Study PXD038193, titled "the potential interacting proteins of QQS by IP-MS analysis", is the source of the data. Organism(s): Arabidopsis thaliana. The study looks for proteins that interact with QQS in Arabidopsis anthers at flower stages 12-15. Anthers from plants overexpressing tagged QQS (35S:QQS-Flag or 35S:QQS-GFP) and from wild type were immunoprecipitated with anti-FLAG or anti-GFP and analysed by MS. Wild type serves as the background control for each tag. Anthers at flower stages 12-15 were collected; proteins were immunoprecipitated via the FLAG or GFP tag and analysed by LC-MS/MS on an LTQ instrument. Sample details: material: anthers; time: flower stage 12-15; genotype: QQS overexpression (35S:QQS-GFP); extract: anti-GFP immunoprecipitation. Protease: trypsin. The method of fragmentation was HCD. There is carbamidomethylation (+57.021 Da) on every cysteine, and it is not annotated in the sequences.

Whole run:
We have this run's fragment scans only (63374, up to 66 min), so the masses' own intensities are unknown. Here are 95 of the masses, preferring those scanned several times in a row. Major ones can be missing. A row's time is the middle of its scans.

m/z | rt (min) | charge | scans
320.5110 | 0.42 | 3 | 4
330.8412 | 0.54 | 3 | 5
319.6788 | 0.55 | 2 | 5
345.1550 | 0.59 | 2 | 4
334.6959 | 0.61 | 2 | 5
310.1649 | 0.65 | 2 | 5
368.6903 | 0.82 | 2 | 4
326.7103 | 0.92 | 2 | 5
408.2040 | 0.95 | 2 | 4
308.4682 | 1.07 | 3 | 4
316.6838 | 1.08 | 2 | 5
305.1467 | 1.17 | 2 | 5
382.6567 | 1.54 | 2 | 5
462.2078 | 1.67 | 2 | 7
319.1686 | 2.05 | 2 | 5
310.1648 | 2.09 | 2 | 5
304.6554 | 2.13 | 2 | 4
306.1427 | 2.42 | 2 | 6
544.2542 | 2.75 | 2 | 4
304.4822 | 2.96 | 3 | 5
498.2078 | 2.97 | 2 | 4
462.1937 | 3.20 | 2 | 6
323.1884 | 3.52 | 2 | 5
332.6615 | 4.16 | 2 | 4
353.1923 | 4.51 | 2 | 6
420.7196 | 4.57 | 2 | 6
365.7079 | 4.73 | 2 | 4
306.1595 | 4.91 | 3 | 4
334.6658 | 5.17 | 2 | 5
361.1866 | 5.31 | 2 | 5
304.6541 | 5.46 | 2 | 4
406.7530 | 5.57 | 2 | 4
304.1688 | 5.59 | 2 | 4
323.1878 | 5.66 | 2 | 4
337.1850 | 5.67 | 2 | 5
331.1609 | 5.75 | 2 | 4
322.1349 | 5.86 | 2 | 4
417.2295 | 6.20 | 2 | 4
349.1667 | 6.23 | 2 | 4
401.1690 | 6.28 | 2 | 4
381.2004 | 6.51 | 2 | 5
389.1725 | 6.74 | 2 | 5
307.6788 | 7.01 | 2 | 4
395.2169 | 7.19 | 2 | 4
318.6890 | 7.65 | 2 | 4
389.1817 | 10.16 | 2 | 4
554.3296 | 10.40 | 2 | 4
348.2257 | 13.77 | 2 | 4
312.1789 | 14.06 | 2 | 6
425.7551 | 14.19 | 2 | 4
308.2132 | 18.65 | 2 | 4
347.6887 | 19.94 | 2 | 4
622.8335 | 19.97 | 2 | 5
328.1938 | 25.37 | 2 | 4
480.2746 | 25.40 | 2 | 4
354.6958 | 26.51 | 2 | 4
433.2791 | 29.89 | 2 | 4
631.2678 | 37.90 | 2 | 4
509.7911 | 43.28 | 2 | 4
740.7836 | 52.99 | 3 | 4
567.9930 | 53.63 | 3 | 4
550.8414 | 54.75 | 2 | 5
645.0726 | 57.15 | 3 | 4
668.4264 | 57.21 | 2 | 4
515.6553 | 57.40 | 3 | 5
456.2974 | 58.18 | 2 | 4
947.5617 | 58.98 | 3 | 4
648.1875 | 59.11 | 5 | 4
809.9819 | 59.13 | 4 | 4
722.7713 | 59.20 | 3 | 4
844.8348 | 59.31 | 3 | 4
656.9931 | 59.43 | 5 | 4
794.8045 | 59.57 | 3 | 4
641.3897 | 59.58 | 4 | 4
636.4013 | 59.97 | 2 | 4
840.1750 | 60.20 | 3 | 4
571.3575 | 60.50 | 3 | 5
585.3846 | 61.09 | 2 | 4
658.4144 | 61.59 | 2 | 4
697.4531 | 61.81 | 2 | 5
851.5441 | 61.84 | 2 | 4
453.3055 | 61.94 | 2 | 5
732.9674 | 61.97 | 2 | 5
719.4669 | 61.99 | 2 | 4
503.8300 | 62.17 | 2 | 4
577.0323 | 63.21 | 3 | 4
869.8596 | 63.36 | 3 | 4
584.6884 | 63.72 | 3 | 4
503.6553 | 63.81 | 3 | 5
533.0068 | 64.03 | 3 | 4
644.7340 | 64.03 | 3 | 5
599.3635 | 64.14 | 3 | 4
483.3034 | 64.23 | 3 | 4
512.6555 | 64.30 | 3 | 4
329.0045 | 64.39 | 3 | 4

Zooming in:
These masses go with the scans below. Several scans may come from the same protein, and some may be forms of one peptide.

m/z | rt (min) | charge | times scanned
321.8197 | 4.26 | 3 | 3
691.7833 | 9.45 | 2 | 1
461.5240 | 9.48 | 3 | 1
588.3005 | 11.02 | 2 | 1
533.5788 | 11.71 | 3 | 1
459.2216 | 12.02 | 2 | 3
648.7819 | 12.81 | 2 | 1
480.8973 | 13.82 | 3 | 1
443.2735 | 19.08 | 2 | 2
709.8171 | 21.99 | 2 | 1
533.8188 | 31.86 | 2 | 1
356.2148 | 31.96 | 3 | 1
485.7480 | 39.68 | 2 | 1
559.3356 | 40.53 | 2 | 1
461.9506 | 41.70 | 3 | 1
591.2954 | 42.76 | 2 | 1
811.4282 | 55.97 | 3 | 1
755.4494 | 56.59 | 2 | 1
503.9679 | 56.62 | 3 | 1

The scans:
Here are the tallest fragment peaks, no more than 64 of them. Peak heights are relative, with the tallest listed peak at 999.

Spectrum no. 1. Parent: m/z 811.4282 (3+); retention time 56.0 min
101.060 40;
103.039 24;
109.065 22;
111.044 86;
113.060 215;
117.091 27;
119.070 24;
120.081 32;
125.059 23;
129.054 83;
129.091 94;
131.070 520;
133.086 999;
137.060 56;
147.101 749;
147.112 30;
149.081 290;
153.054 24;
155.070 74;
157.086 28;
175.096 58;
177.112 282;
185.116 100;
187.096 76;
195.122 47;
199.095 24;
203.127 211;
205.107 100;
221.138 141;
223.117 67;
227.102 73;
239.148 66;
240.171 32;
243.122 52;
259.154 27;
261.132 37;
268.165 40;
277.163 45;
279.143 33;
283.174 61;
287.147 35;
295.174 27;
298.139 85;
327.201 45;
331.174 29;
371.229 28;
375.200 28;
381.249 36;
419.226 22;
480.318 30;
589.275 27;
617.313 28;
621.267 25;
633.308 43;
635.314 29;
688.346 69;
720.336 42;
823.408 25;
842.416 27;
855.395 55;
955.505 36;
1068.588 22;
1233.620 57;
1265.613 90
Peak annotations: -
ID: unidentified

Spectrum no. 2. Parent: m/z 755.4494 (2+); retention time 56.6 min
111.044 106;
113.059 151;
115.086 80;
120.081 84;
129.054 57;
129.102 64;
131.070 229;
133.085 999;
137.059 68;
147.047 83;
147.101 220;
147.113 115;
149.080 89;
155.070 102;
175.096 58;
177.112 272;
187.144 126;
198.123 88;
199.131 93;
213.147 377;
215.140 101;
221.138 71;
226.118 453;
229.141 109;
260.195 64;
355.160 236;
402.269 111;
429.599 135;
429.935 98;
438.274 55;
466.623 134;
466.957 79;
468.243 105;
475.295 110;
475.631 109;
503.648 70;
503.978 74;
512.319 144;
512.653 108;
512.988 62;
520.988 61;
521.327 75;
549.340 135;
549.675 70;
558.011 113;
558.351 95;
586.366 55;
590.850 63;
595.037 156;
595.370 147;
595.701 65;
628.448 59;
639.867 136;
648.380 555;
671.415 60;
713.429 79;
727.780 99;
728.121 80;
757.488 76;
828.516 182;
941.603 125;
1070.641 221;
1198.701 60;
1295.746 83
Peak annotations: y1 +K at 147.11, y2 +I at 260.20, y4 +AA at 402.27, y7 +ELI at 757.49, y8 +A at 828.52, y9 +L at 941.60, y10 +E at 1070.64, y11 +Q at 1198.70, y12 +P at 1295.75, y12^2+ at 648.38, b2 +LT at 215.14, y1-H2O at 129.10, y11-H2O^2+ at 590.85, y12-NH3^2+ at 639.87, a2 at 187.14, int PQE at 355.16, int PQEL at 468.24
ID: LTPQELAELIAAIK
Match confidence: 99%

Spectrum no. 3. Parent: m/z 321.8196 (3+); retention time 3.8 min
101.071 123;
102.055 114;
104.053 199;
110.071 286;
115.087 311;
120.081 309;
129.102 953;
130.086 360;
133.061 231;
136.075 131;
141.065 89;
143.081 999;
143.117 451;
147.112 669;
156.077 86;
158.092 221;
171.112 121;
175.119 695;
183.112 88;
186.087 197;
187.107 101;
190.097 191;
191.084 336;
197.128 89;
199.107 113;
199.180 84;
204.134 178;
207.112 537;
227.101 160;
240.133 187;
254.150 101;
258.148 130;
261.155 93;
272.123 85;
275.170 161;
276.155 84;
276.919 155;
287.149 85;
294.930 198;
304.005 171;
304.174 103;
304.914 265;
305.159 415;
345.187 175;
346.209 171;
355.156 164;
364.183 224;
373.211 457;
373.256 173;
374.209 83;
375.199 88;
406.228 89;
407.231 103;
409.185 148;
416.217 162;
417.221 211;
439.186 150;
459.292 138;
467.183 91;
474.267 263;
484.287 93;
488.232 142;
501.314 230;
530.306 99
Peak annotations: y1 +K at 147.11, y2 +E at 276.16, y3 +P at 373.21, y3^2+ at 187.11, y4 +D at 488.23, y1-H2O at 129.10, y1-NH3 at 130.09, y6-H2O^2+ at 364.18, a2 at 191.08, imm E at 102.06, imm M at 104.05
ID: SMEKDPEK
Match confidence: 99%

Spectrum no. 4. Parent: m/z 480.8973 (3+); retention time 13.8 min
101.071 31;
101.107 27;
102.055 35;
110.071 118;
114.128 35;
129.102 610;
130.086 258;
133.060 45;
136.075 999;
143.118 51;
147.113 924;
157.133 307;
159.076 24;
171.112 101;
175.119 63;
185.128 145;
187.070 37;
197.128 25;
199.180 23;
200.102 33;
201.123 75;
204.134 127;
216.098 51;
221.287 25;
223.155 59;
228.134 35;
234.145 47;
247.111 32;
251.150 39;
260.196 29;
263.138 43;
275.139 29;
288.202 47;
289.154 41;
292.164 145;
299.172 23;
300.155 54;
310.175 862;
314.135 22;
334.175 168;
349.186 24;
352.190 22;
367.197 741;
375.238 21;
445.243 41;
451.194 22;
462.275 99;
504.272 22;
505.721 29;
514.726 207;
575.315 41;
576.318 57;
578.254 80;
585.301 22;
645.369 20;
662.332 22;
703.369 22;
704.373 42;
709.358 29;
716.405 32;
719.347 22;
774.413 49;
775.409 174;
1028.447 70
Peak annotations: y1 +K at 147.11, y2 +S at 234.15, y5 +PSC at 578.25, y9 at 1028.45, y9^2+ at 514.73, b2 +IA at 185.13, b3 +D at 300.16, y1-H2O at 129.10, y1-NH3 at 130.09, y9-H2O^2+ at 505.72, a2 at 157.13, int PTD at 314.14, int PTDH at 451.19, imm K at 101.11, imm H at 110.07
ID: IADIPTDHPSCSK
Match confidence: 99%

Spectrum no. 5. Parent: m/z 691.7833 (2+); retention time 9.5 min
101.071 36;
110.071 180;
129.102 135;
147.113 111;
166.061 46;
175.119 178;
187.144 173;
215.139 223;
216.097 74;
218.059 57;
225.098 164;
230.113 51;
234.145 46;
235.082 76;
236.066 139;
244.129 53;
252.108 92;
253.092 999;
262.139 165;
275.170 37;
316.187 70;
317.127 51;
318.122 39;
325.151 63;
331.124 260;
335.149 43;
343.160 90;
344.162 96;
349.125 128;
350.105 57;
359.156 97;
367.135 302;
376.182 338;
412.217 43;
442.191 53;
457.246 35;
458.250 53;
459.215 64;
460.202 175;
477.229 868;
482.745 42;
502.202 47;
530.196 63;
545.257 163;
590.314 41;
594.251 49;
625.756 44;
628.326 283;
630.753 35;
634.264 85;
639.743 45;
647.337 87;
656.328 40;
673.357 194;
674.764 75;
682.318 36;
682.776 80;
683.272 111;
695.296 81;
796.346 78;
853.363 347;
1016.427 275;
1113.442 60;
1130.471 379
Peak annotations: y1 +R at 175.12, y2 +C at 335.15, y4 +CV at 594.25, y5 +T at 695.30, y6 +T at 796.35, y7 +G at 853.36, y8 +Y at 1016.43, y9 +N at 1130.47, y10^2+ +H at 634.26, b2 +DH at 253.09, b3 +N at 367.14, b4 +Y at 530.20, y2-NH3 at 318.12, y9-NH3 at 1113.44, y10-NH3^2+ at 625.76, b2-H2O at 235.08, b3-H2O at 349.13, b3-NH3 at 350.11, a2 at 225.10, a4 at 502.20, prec-H2O^2+ at 682.78, prec-NH3^2+ at 683.27, int HN at 252.11, imm H at 110.07
ID: DHNYGTTCVCR
Match confidence: 99%

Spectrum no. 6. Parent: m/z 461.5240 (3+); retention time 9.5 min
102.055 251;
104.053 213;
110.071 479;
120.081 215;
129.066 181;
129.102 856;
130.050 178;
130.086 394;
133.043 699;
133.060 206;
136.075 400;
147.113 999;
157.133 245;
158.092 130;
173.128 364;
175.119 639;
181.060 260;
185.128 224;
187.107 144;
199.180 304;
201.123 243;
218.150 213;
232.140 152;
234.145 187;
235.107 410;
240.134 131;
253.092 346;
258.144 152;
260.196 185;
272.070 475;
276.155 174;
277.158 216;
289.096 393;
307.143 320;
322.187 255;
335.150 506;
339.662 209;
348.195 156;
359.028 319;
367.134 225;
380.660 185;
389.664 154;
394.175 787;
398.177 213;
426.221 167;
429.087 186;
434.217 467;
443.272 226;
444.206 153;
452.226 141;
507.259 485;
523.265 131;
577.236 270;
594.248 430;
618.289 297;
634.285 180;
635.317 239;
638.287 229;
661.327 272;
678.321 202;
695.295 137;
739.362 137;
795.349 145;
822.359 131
Same neutral mass as scan 5, in a different charge state and at about the same time. Recurring here: scan 5's b2, b3, y1, y2, y4 and y5.
Peak annotations: y1 +R at 175.12, y2 +C at 335.15, y3 +V at 434.22, y4 +C at 594.25, y5 +T at 695.30, b2 +DH at 253.09, b3 +N at 367.13, y1-NH3 at 158.09, imm H at 110.07, imm C(cam) at 133.04, imm Y at 136.08
ID: DHNYGTTCVCR
Match confidence: 99%

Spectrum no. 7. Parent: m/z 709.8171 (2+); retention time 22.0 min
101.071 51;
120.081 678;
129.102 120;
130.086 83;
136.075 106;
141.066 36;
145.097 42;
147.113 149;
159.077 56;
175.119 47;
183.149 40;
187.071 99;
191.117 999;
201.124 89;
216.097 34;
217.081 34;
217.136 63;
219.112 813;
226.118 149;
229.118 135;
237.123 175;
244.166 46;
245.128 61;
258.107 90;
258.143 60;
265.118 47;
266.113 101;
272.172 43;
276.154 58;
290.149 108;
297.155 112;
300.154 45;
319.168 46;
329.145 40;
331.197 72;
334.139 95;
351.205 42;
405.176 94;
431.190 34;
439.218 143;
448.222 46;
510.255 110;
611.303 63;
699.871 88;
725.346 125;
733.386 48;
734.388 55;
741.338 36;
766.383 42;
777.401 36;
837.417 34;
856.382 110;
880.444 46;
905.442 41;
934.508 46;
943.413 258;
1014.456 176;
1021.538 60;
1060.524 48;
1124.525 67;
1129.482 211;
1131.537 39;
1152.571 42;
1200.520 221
Peak annotations: y1 +K at 147.11, y2 +E at 276.15, y3 +Y at 439.22, y4 +A at 510.26, y5 +T at 611.30, y6 +N at 725.35, y7 +M at 856.38, y8 +S at 943.41, y9 +A at 1014.46, y10 +D at 1129.48, y11 +A at 1200.52, b2 +AF at 219.11, b3 +A at 290.15, b4 +D at 405.18, y1-H2O at 129.10, y1-NH3 at 130.09, y2-H2O at 258.14, a2 at 191.12, int AS-H2O at 141.07, int AS at 159.08, int AD at 187.07, int NT at 216.10, int ADA at 258.11, int FAD at 334.14, imm F at 120.08, imm Y at 136.08
ID: AFADASMNTAYEK
Match confidence: 99%

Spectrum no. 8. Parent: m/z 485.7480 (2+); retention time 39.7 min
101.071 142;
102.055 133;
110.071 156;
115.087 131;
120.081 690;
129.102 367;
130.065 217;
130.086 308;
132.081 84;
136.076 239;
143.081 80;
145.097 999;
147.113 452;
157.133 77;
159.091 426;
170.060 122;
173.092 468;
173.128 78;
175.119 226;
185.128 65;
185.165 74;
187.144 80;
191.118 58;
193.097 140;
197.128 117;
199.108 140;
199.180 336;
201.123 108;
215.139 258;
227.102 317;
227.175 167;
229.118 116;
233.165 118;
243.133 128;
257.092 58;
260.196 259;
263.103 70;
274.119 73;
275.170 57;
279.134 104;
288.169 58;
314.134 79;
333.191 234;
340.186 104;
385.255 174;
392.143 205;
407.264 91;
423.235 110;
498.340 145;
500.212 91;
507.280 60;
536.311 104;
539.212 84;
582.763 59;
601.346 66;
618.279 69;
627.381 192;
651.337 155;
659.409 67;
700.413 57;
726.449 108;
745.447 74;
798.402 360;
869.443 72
Peak annotations: y1 +K at 147.11, y2 +L at 260.20, y3 +F at 407.26, y4 +E at 536.31, y5 +D at 651.34, y6 +F at 798.40, y7 +A at 869.44, b2 +TA at 173.09, y1-H2O at 129.10, y1-NH3 at 130.09, a2 at 145.10, int FDE at 392.14, int FDEF at 539.21, imm E at 102.06, imm F at 120.08
ID: TAFDEFLK
Match confidence: 99%

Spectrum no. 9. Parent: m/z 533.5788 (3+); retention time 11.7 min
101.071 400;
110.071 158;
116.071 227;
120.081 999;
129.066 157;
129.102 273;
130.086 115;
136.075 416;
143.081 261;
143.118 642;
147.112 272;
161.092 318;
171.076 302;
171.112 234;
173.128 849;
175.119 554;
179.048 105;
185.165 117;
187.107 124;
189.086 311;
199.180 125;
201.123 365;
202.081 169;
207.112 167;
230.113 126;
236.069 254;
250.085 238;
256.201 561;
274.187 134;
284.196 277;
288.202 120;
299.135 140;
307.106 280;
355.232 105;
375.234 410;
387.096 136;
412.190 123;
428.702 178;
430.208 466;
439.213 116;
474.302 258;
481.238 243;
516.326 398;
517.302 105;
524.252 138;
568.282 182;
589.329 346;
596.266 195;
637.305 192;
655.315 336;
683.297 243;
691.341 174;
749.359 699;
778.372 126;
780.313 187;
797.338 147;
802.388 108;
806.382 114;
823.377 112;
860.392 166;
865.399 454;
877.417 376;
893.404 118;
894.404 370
Peak annotations: y1 +K at 147.11, y5 at 481.24, y6 +N[Deamidated] at 596.27, y7 +S at 683.30, y8 +N at 797.34, b6 at 568.28, b7 +S at 655.32, b8 +F at 802.39, y1-H2O at 129.10, y1-NH3 at 130.09, y8-NH3 at 780.31, b7-H2O at 637.31, imm F at 120.08, imm Y at 136.08
ID: GRPEAGSFNSN[Deamidated]GGGYK
Match confidence: 90%

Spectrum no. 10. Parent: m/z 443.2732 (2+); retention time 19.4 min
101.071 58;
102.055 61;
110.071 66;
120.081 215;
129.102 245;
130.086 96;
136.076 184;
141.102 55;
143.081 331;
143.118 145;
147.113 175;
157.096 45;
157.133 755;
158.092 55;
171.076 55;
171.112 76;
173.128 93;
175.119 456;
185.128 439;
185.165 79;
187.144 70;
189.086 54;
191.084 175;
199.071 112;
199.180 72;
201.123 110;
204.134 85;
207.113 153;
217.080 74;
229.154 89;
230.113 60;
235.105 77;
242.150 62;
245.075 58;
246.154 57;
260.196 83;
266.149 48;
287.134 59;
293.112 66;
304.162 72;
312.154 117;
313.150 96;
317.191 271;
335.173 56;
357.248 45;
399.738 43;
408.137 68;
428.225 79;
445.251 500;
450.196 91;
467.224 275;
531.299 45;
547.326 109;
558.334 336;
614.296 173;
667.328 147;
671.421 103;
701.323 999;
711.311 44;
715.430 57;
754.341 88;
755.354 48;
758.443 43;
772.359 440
Peak annotations: -
ID: no reliable match

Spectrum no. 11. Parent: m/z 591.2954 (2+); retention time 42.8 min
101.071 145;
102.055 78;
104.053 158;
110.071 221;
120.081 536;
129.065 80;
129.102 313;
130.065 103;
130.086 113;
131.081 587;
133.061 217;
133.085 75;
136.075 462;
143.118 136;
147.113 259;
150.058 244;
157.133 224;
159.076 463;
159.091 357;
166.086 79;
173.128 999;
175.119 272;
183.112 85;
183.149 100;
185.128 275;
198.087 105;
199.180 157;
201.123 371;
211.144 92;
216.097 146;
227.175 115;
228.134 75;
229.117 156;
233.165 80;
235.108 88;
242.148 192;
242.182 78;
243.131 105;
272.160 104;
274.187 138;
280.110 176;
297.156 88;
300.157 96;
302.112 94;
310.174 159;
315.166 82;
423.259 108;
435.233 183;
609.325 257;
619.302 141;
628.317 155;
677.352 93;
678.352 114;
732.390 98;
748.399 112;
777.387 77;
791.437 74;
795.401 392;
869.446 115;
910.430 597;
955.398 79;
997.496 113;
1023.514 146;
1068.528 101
Peak annotations: y1 +K at 147.11, y2 +Y at 310.17, y3 +L at 423.26, y5 +GE at 609.33, y6 +W at 795.40, y7 +D at 910.43, y8 +I at 1023.51, b2 +SA at 159.08, b3 +I at 272.16, y1-H2O at 129.10, y1-NH3 at 130.09, y6-H2O at 777.39, a2 at 131.08, int AID at 300.16, imm E at 102.06, imm Y at 136.08, imm W at 159.09
ID: SAIDWGELYK
Match confidence: 99%
Another precursor seems to contribute: SLNTVWAQHLSEEVR [z=3] - y1 at 175.12, b2 at 201.12, y2 at 274.19, b3 at 315.17, y5 at 619.30, y6 at 732.39, y7 at 869.45

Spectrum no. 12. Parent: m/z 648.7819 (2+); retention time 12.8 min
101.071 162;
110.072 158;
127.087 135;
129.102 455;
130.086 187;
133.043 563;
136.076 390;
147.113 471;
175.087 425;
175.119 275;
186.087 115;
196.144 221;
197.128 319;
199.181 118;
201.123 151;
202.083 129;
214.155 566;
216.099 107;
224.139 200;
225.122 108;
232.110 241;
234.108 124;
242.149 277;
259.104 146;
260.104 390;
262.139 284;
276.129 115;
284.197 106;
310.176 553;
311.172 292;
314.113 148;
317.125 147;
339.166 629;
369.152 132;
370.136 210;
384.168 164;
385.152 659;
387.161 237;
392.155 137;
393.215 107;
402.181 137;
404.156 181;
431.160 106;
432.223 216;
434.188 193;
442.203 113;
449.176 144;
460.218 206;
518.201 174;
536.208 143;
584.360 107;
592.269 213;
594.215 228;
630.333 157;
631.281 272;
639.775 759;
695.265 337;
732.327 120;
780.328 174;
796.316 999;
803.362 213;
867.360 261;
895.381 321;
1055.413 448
Peak annotations: y1 +K at 147.11, y2 +D at 262.14, y4 +GD at 434.19, y5 +C at 594.22, y6 +T at 695.27, y7 +T at 796.32, y8 +V at 895.38, y9 +C at 1055.41, b2 +QL at 242.15, b3 +C at 402.18, y1-H2O at 129.10, y1-NH3 at 130.09, b2-H2O at 224.14, b2-NH3 at 225.12, b3-H2O at 384.17, b3-NH3 at 385.15, a1 at 101.07, a2 at 214.16, prec-H2O^2+ at 639.78, imm C(cam) at 133.04
ID: QLCVTTCGDDK
Match confidence: 99%

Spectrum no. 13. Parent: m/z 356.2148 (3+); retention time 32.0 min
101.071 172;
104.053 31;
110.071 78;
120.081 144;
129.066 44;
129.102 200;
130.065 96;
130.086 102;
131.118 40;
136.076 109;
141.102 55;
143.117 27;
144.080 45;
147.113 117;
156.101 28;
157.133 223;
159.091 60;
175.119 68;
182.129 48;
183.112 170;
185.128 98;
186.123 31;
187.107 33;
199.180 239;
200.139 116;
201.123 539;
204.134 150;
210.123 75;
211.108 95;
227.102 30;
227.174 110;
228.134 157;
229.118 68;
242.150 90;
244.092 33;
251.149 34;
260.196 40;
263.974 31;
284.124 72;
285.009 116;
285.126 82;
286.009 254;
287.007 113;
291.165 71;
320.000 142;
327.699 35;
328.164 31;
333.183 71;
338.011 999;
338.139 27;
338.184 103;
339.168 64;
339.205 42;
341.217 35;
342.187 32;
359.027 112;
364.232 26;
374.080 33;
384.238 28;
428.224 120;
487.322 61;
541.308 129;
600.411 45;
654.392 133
Peak annotations: y1 +K at 147.11, y3 +GS at 291.17, y4 +H at 428.22, y5 +I at 541.31, y6 +I at 654.39, y6^2+ at 327.70, y7^2+ +L at 384.24, b2 +DL at 229.12, y1-H2O at 129.10, y1-NH3 at 130.09, b2-H2O at 211.11, a2 at 201.12, int IIH at 364.23, imm H at 110.07
ID: DLALIIHGSK
Match confidence: 98%

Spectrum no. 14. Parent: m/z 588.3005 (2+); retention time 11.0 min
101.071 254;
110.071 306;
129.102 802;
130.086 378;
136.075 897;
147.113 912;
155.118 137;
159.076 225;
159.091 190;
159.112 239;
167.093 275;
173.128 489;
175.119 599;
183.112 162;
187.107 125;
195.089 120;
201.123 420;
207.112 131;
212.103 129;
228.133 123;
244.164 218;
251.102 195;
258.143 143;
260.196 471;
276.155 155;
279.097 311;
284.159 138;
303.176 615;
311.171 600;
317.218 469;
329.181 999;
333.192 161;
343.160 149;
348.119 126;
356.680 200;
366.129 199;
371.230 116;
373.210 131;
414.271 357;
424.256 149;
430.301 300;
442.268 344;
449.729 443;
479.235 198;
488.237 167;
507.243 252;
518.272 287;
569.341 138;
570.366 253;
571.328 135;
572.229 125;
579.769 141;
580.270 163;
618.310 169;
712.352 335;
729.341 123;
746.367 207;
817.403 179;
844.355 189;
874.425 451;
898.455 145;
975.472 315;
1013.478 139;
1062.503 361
Peak annotations: y1 +K at 147.11, y2 +E at 276.16, y5 +NDL at 618.31, y6 +Q at 746.37, y7 +A at 817.40, y8 +G at 874.43, y9 +T at 975.47, y9^2+ at 488.24, y10 +S at 1062.50, b2 +IS at 201.12, y1-H2O at 129.10, y1-NH3 at 130.09, y2-H2O at 258.14, y3-H2O at 371.23, y6-NH3 at 729.34, y9-H2O^2+ at 479.24, b2-H2O at 183.11, b3-H2O at 284.16, a2 at 173.13, int NDL at 343.16, imm Q at 101.07
ID: ISTGAQNDLEK
Match confidence: 99%

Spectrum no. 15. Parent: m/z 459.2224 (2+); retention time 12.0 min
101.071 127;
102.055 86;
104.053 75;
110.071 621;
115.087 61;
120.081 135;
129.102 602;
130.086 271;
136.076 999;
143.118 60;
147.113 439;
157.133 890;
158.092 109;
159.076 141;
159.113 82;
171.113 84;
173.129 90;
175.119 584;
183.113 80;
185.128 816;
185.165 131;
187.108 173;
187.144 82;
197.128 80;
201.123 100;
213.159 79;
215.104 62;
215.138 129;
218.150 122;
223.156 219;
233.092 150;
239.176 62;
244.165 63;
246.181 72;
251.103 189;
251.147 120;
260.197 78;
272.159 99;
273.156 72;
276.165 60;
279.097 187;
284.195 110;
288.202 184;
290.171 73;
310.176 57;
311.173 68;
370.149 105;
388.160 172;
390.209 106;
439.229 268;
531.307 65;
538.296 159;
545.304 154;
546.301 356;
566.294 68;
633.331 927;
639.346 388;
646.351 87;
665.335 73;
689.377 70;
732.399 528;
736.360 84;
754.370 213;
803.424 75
Peak annotations: y1 +R at 175.12, y2 +T at 276.17, y3 +Y at 439.23, y4 +V at 538.30, y5 +T at 639.35, y6 +D at 754.37, b2 +YD at 279.10, y1-NH3 at 158.09, y5-H2O^2+ at 311.17, y6-H2O at 736.36, a2 at 251.10, imm Y at 136.08
ID: YDTVYTR
Match confidence: 99%
Another precursor seems to contribute: ALVSGVSQR [z=2] - b2 at 185.13, b3 at 284.20, y3 at 390.21, y5 at 546.30, y6 at 633.33, y7 at 732.40

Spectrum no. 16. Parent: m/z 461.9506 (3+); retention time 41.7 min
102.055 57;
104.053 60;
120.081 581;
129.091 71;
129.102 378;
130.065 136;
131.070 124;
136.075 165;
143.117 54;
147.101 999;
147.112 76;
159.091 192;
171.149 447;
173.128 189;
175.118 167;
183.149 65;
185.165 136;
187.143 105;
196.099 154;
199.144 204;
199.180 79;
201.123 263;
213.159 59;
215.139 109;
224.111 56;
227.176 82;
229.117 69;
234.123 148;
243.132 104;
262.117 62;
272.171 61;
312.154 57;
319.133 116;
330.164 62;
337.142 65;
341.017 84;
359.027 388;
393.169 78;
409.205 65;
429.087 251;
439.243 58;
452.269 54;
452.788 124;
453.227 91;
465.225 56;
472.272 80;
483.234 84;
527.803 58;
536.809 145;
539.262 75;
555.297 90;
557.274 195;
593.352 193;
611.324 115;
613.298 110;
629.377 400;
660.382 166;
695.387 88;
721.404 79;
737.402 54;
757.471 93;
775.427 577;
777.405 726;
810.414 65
Peak annotations: y1 +R at 175.12, y2 +P at 272.17, y5 +PFL at 629.38, y6 +K at 757.47, y9^2+ +ESV at 536.81, y10^2+ +I at 593.35, b2 +VV at 199.14, y9-H2O^2+ at 527.80, a2 at 171.15, int IES-H2O at 312.15, int IES at 330.16, imm E at 102.06, imm F at 120.08
ID: VVIESVKPFLPR
Match confidence: 99%

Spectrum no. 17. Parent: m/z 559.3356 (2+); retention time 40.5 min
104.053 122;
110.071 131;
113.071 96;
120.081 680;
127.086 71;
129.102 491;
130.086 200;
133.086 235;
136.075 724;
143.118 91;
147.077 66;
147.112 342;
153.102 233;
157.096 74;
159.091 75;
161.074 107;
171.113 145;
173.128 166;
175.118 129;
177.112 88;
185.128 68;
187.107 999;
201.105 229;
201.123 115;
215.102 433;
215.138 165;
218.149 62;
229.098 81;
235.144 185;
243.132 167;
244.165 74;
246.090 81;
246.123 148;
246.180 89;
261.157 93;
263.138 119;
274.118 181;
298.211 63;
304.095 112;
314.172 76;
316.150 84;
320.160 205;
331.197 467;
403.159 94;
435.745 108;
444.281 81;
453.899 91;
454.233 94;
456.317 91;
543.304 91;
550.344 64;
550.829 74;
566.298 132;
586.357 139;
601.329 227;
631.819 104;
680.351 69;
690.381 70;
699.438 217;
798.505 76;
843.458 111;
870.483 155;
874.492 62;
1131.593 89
Peak annotations: y1 +K at 147.11, y3 +PS at 331.20, y4 +L at 444.28, y6 +AA at 586.36, y7 +L at 699.44, y8 +V at 798.51, b2 +GV at 157.10, b3 +Y at 320.16, y1-NH3 at 130.09, y3-NH3 at 314.17, a2 at 129.10, imm Y at 136.08
ID: GVYVLAALPSK
Match confidence: 99%

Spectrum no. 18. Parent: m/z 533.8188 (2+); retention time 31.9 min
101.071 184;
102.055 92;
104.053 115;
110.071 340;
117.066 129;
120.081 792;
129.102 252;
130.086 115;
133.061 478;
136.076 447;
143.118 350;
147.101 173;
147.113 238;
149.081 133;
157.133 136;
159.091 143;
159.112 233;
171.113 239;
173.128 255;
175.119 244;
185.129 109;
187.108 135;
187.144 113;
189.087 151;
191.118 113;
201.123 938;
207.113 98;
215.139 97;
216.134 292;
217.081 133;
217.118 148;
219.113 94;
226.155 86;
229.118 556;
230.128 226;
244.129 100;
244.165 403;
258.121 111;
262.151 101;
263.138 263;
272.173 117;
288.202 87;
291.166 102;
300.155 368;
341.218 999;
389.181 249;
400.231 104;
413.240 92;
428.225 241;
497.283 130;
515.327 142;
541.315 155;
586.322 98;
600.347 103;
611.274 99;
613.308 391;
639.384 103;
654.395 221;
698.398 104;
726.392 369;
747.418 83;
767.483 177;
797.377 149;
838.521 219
The same neutral mass as scan 13, at another charge and at about the same time. Shared peaks include that scan's b2, y1, y3, y4, y5 and y6.
Peak annotations: y1 +K at 147.11, y3 +GS at 291.17, y4 +H at 428.23, y5 +I at 541.32, y6 +I at 654.40, y7 +L at 767.48, y8 +A at 838.52, b2 +DL at 229.12, b3 +A at 300.16, b4 +L at 413.24, y1-H2O at 129.10, y1-NH3 at 130.09, y2-H2O at 216.13, y2-NH3 at 217.12, y5-H2O^2+ at 262.15, a2 at 201.12, imm H at 110.07
ID: DLALIIHGSK
Match confidence: 99%

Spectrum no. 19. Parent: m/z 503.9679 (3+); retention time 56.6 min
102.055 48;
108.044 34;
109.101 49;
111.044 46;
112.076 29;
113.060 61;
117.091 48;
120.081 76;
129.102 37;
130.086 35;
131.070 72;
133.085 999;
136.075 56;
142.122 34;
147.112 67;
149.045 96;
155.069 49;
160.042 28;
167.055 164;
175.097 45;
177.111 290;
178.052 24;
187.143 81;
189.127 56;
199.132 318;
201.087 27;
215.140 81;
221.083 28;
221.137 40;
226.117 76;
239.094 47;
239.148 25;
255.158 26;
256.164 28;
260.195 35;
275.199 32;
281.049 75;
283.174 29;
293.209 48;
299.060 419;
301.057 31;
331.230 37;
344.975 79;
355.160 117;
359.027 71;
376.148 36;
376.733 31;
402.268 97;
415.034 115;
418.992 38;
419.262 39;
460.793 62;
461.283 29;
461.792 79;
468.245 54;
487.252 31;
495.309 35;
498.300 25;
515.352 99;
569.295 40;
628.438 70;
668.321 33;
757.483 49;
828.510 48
Same neutral mass as scan 2, at another charge and at about the same time. Recurring here: that scan's b2, y1, y2, y4, y7 and y8.
Peak annotations: y1 +K at 147.11, y2 +I at 260.20, y3 +A at 331.23, y4 +A at 402.27, y5 +I at 515.35, y6 +L at 628.44, y7 +E at 757.48, y8 +A at 828.51, b2 +LT at 215.14, b5 +PQE at 569.30, y1-H2O at 129.10, y1-NH3 at 130.09, a2 at 187.14, prec-NH3^3+ at 498.30, imm E at 102.06
ID: LTPQELAELIAAIK
Match confidence: 90%

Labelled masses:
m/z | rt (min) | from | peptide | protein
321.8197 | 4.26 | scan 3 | SMEKDPEK | LHCA1
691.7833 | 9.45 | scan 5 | DHNYGTTCVCR | hypothetical protein (A0A384L3G1)
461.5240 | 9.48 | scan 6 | DHNYGTTCVCR | hypothetical protein (A0A384L3G1)
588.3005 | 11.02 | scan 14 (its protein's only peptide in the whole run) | ISTGAQNDLEK | FTSH3 (or a close relative) (rests on one peptide)
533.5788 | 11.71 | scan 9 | GRPEAGSFNSN[Deamidated]GGGYK | At3g12130
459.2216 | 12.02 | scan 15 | YDTVYTR | ATAB2
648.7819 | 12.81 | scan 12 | QLCVTTCGDDK | TPR1
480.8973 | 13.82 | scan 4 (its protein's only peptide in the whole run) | IADIPTDHPSCSK | DDL (rests on one peptide)
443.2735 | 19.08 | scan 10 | unknown | -
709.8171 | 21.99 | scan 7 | AFADASMNTAYEK | CICDH
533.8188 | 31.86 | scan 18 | DLALIIHGSK | CICDH
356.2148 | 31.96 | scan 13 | DLALIIHGSK | CICDH
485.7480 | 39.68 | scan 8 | TAFDEFLK | LKHA4
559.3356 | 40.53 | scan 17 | GVYVLAALPSK | GLC
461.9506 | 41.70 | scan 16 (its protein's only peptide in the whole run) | VVIESVKPFLPR | DWA2 (rests on one peptide)
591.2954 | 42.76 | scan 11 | SAIDWGELYK | GLC
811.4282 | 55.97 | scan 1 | unknown | -
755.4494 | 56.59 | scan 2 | LTPQELAELIAAIK | GATB
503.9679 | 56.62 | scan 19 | LTPQELAELIAAIK | GATB

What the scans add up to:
- Scans 7, 13 and 18: 2 peptides of Cytosolic isocitrate dehydrogenase [NADP] (CICDH, Q9SRZ6). These scans cover residues 191-203 and 375-384 of its 410 residues.
- Scans 11 and 17: 2 peptides of Acyltransferase GLAUCE (GLC, O80816). These scans cover residues 364-373 and 426-436 of its 450 residues.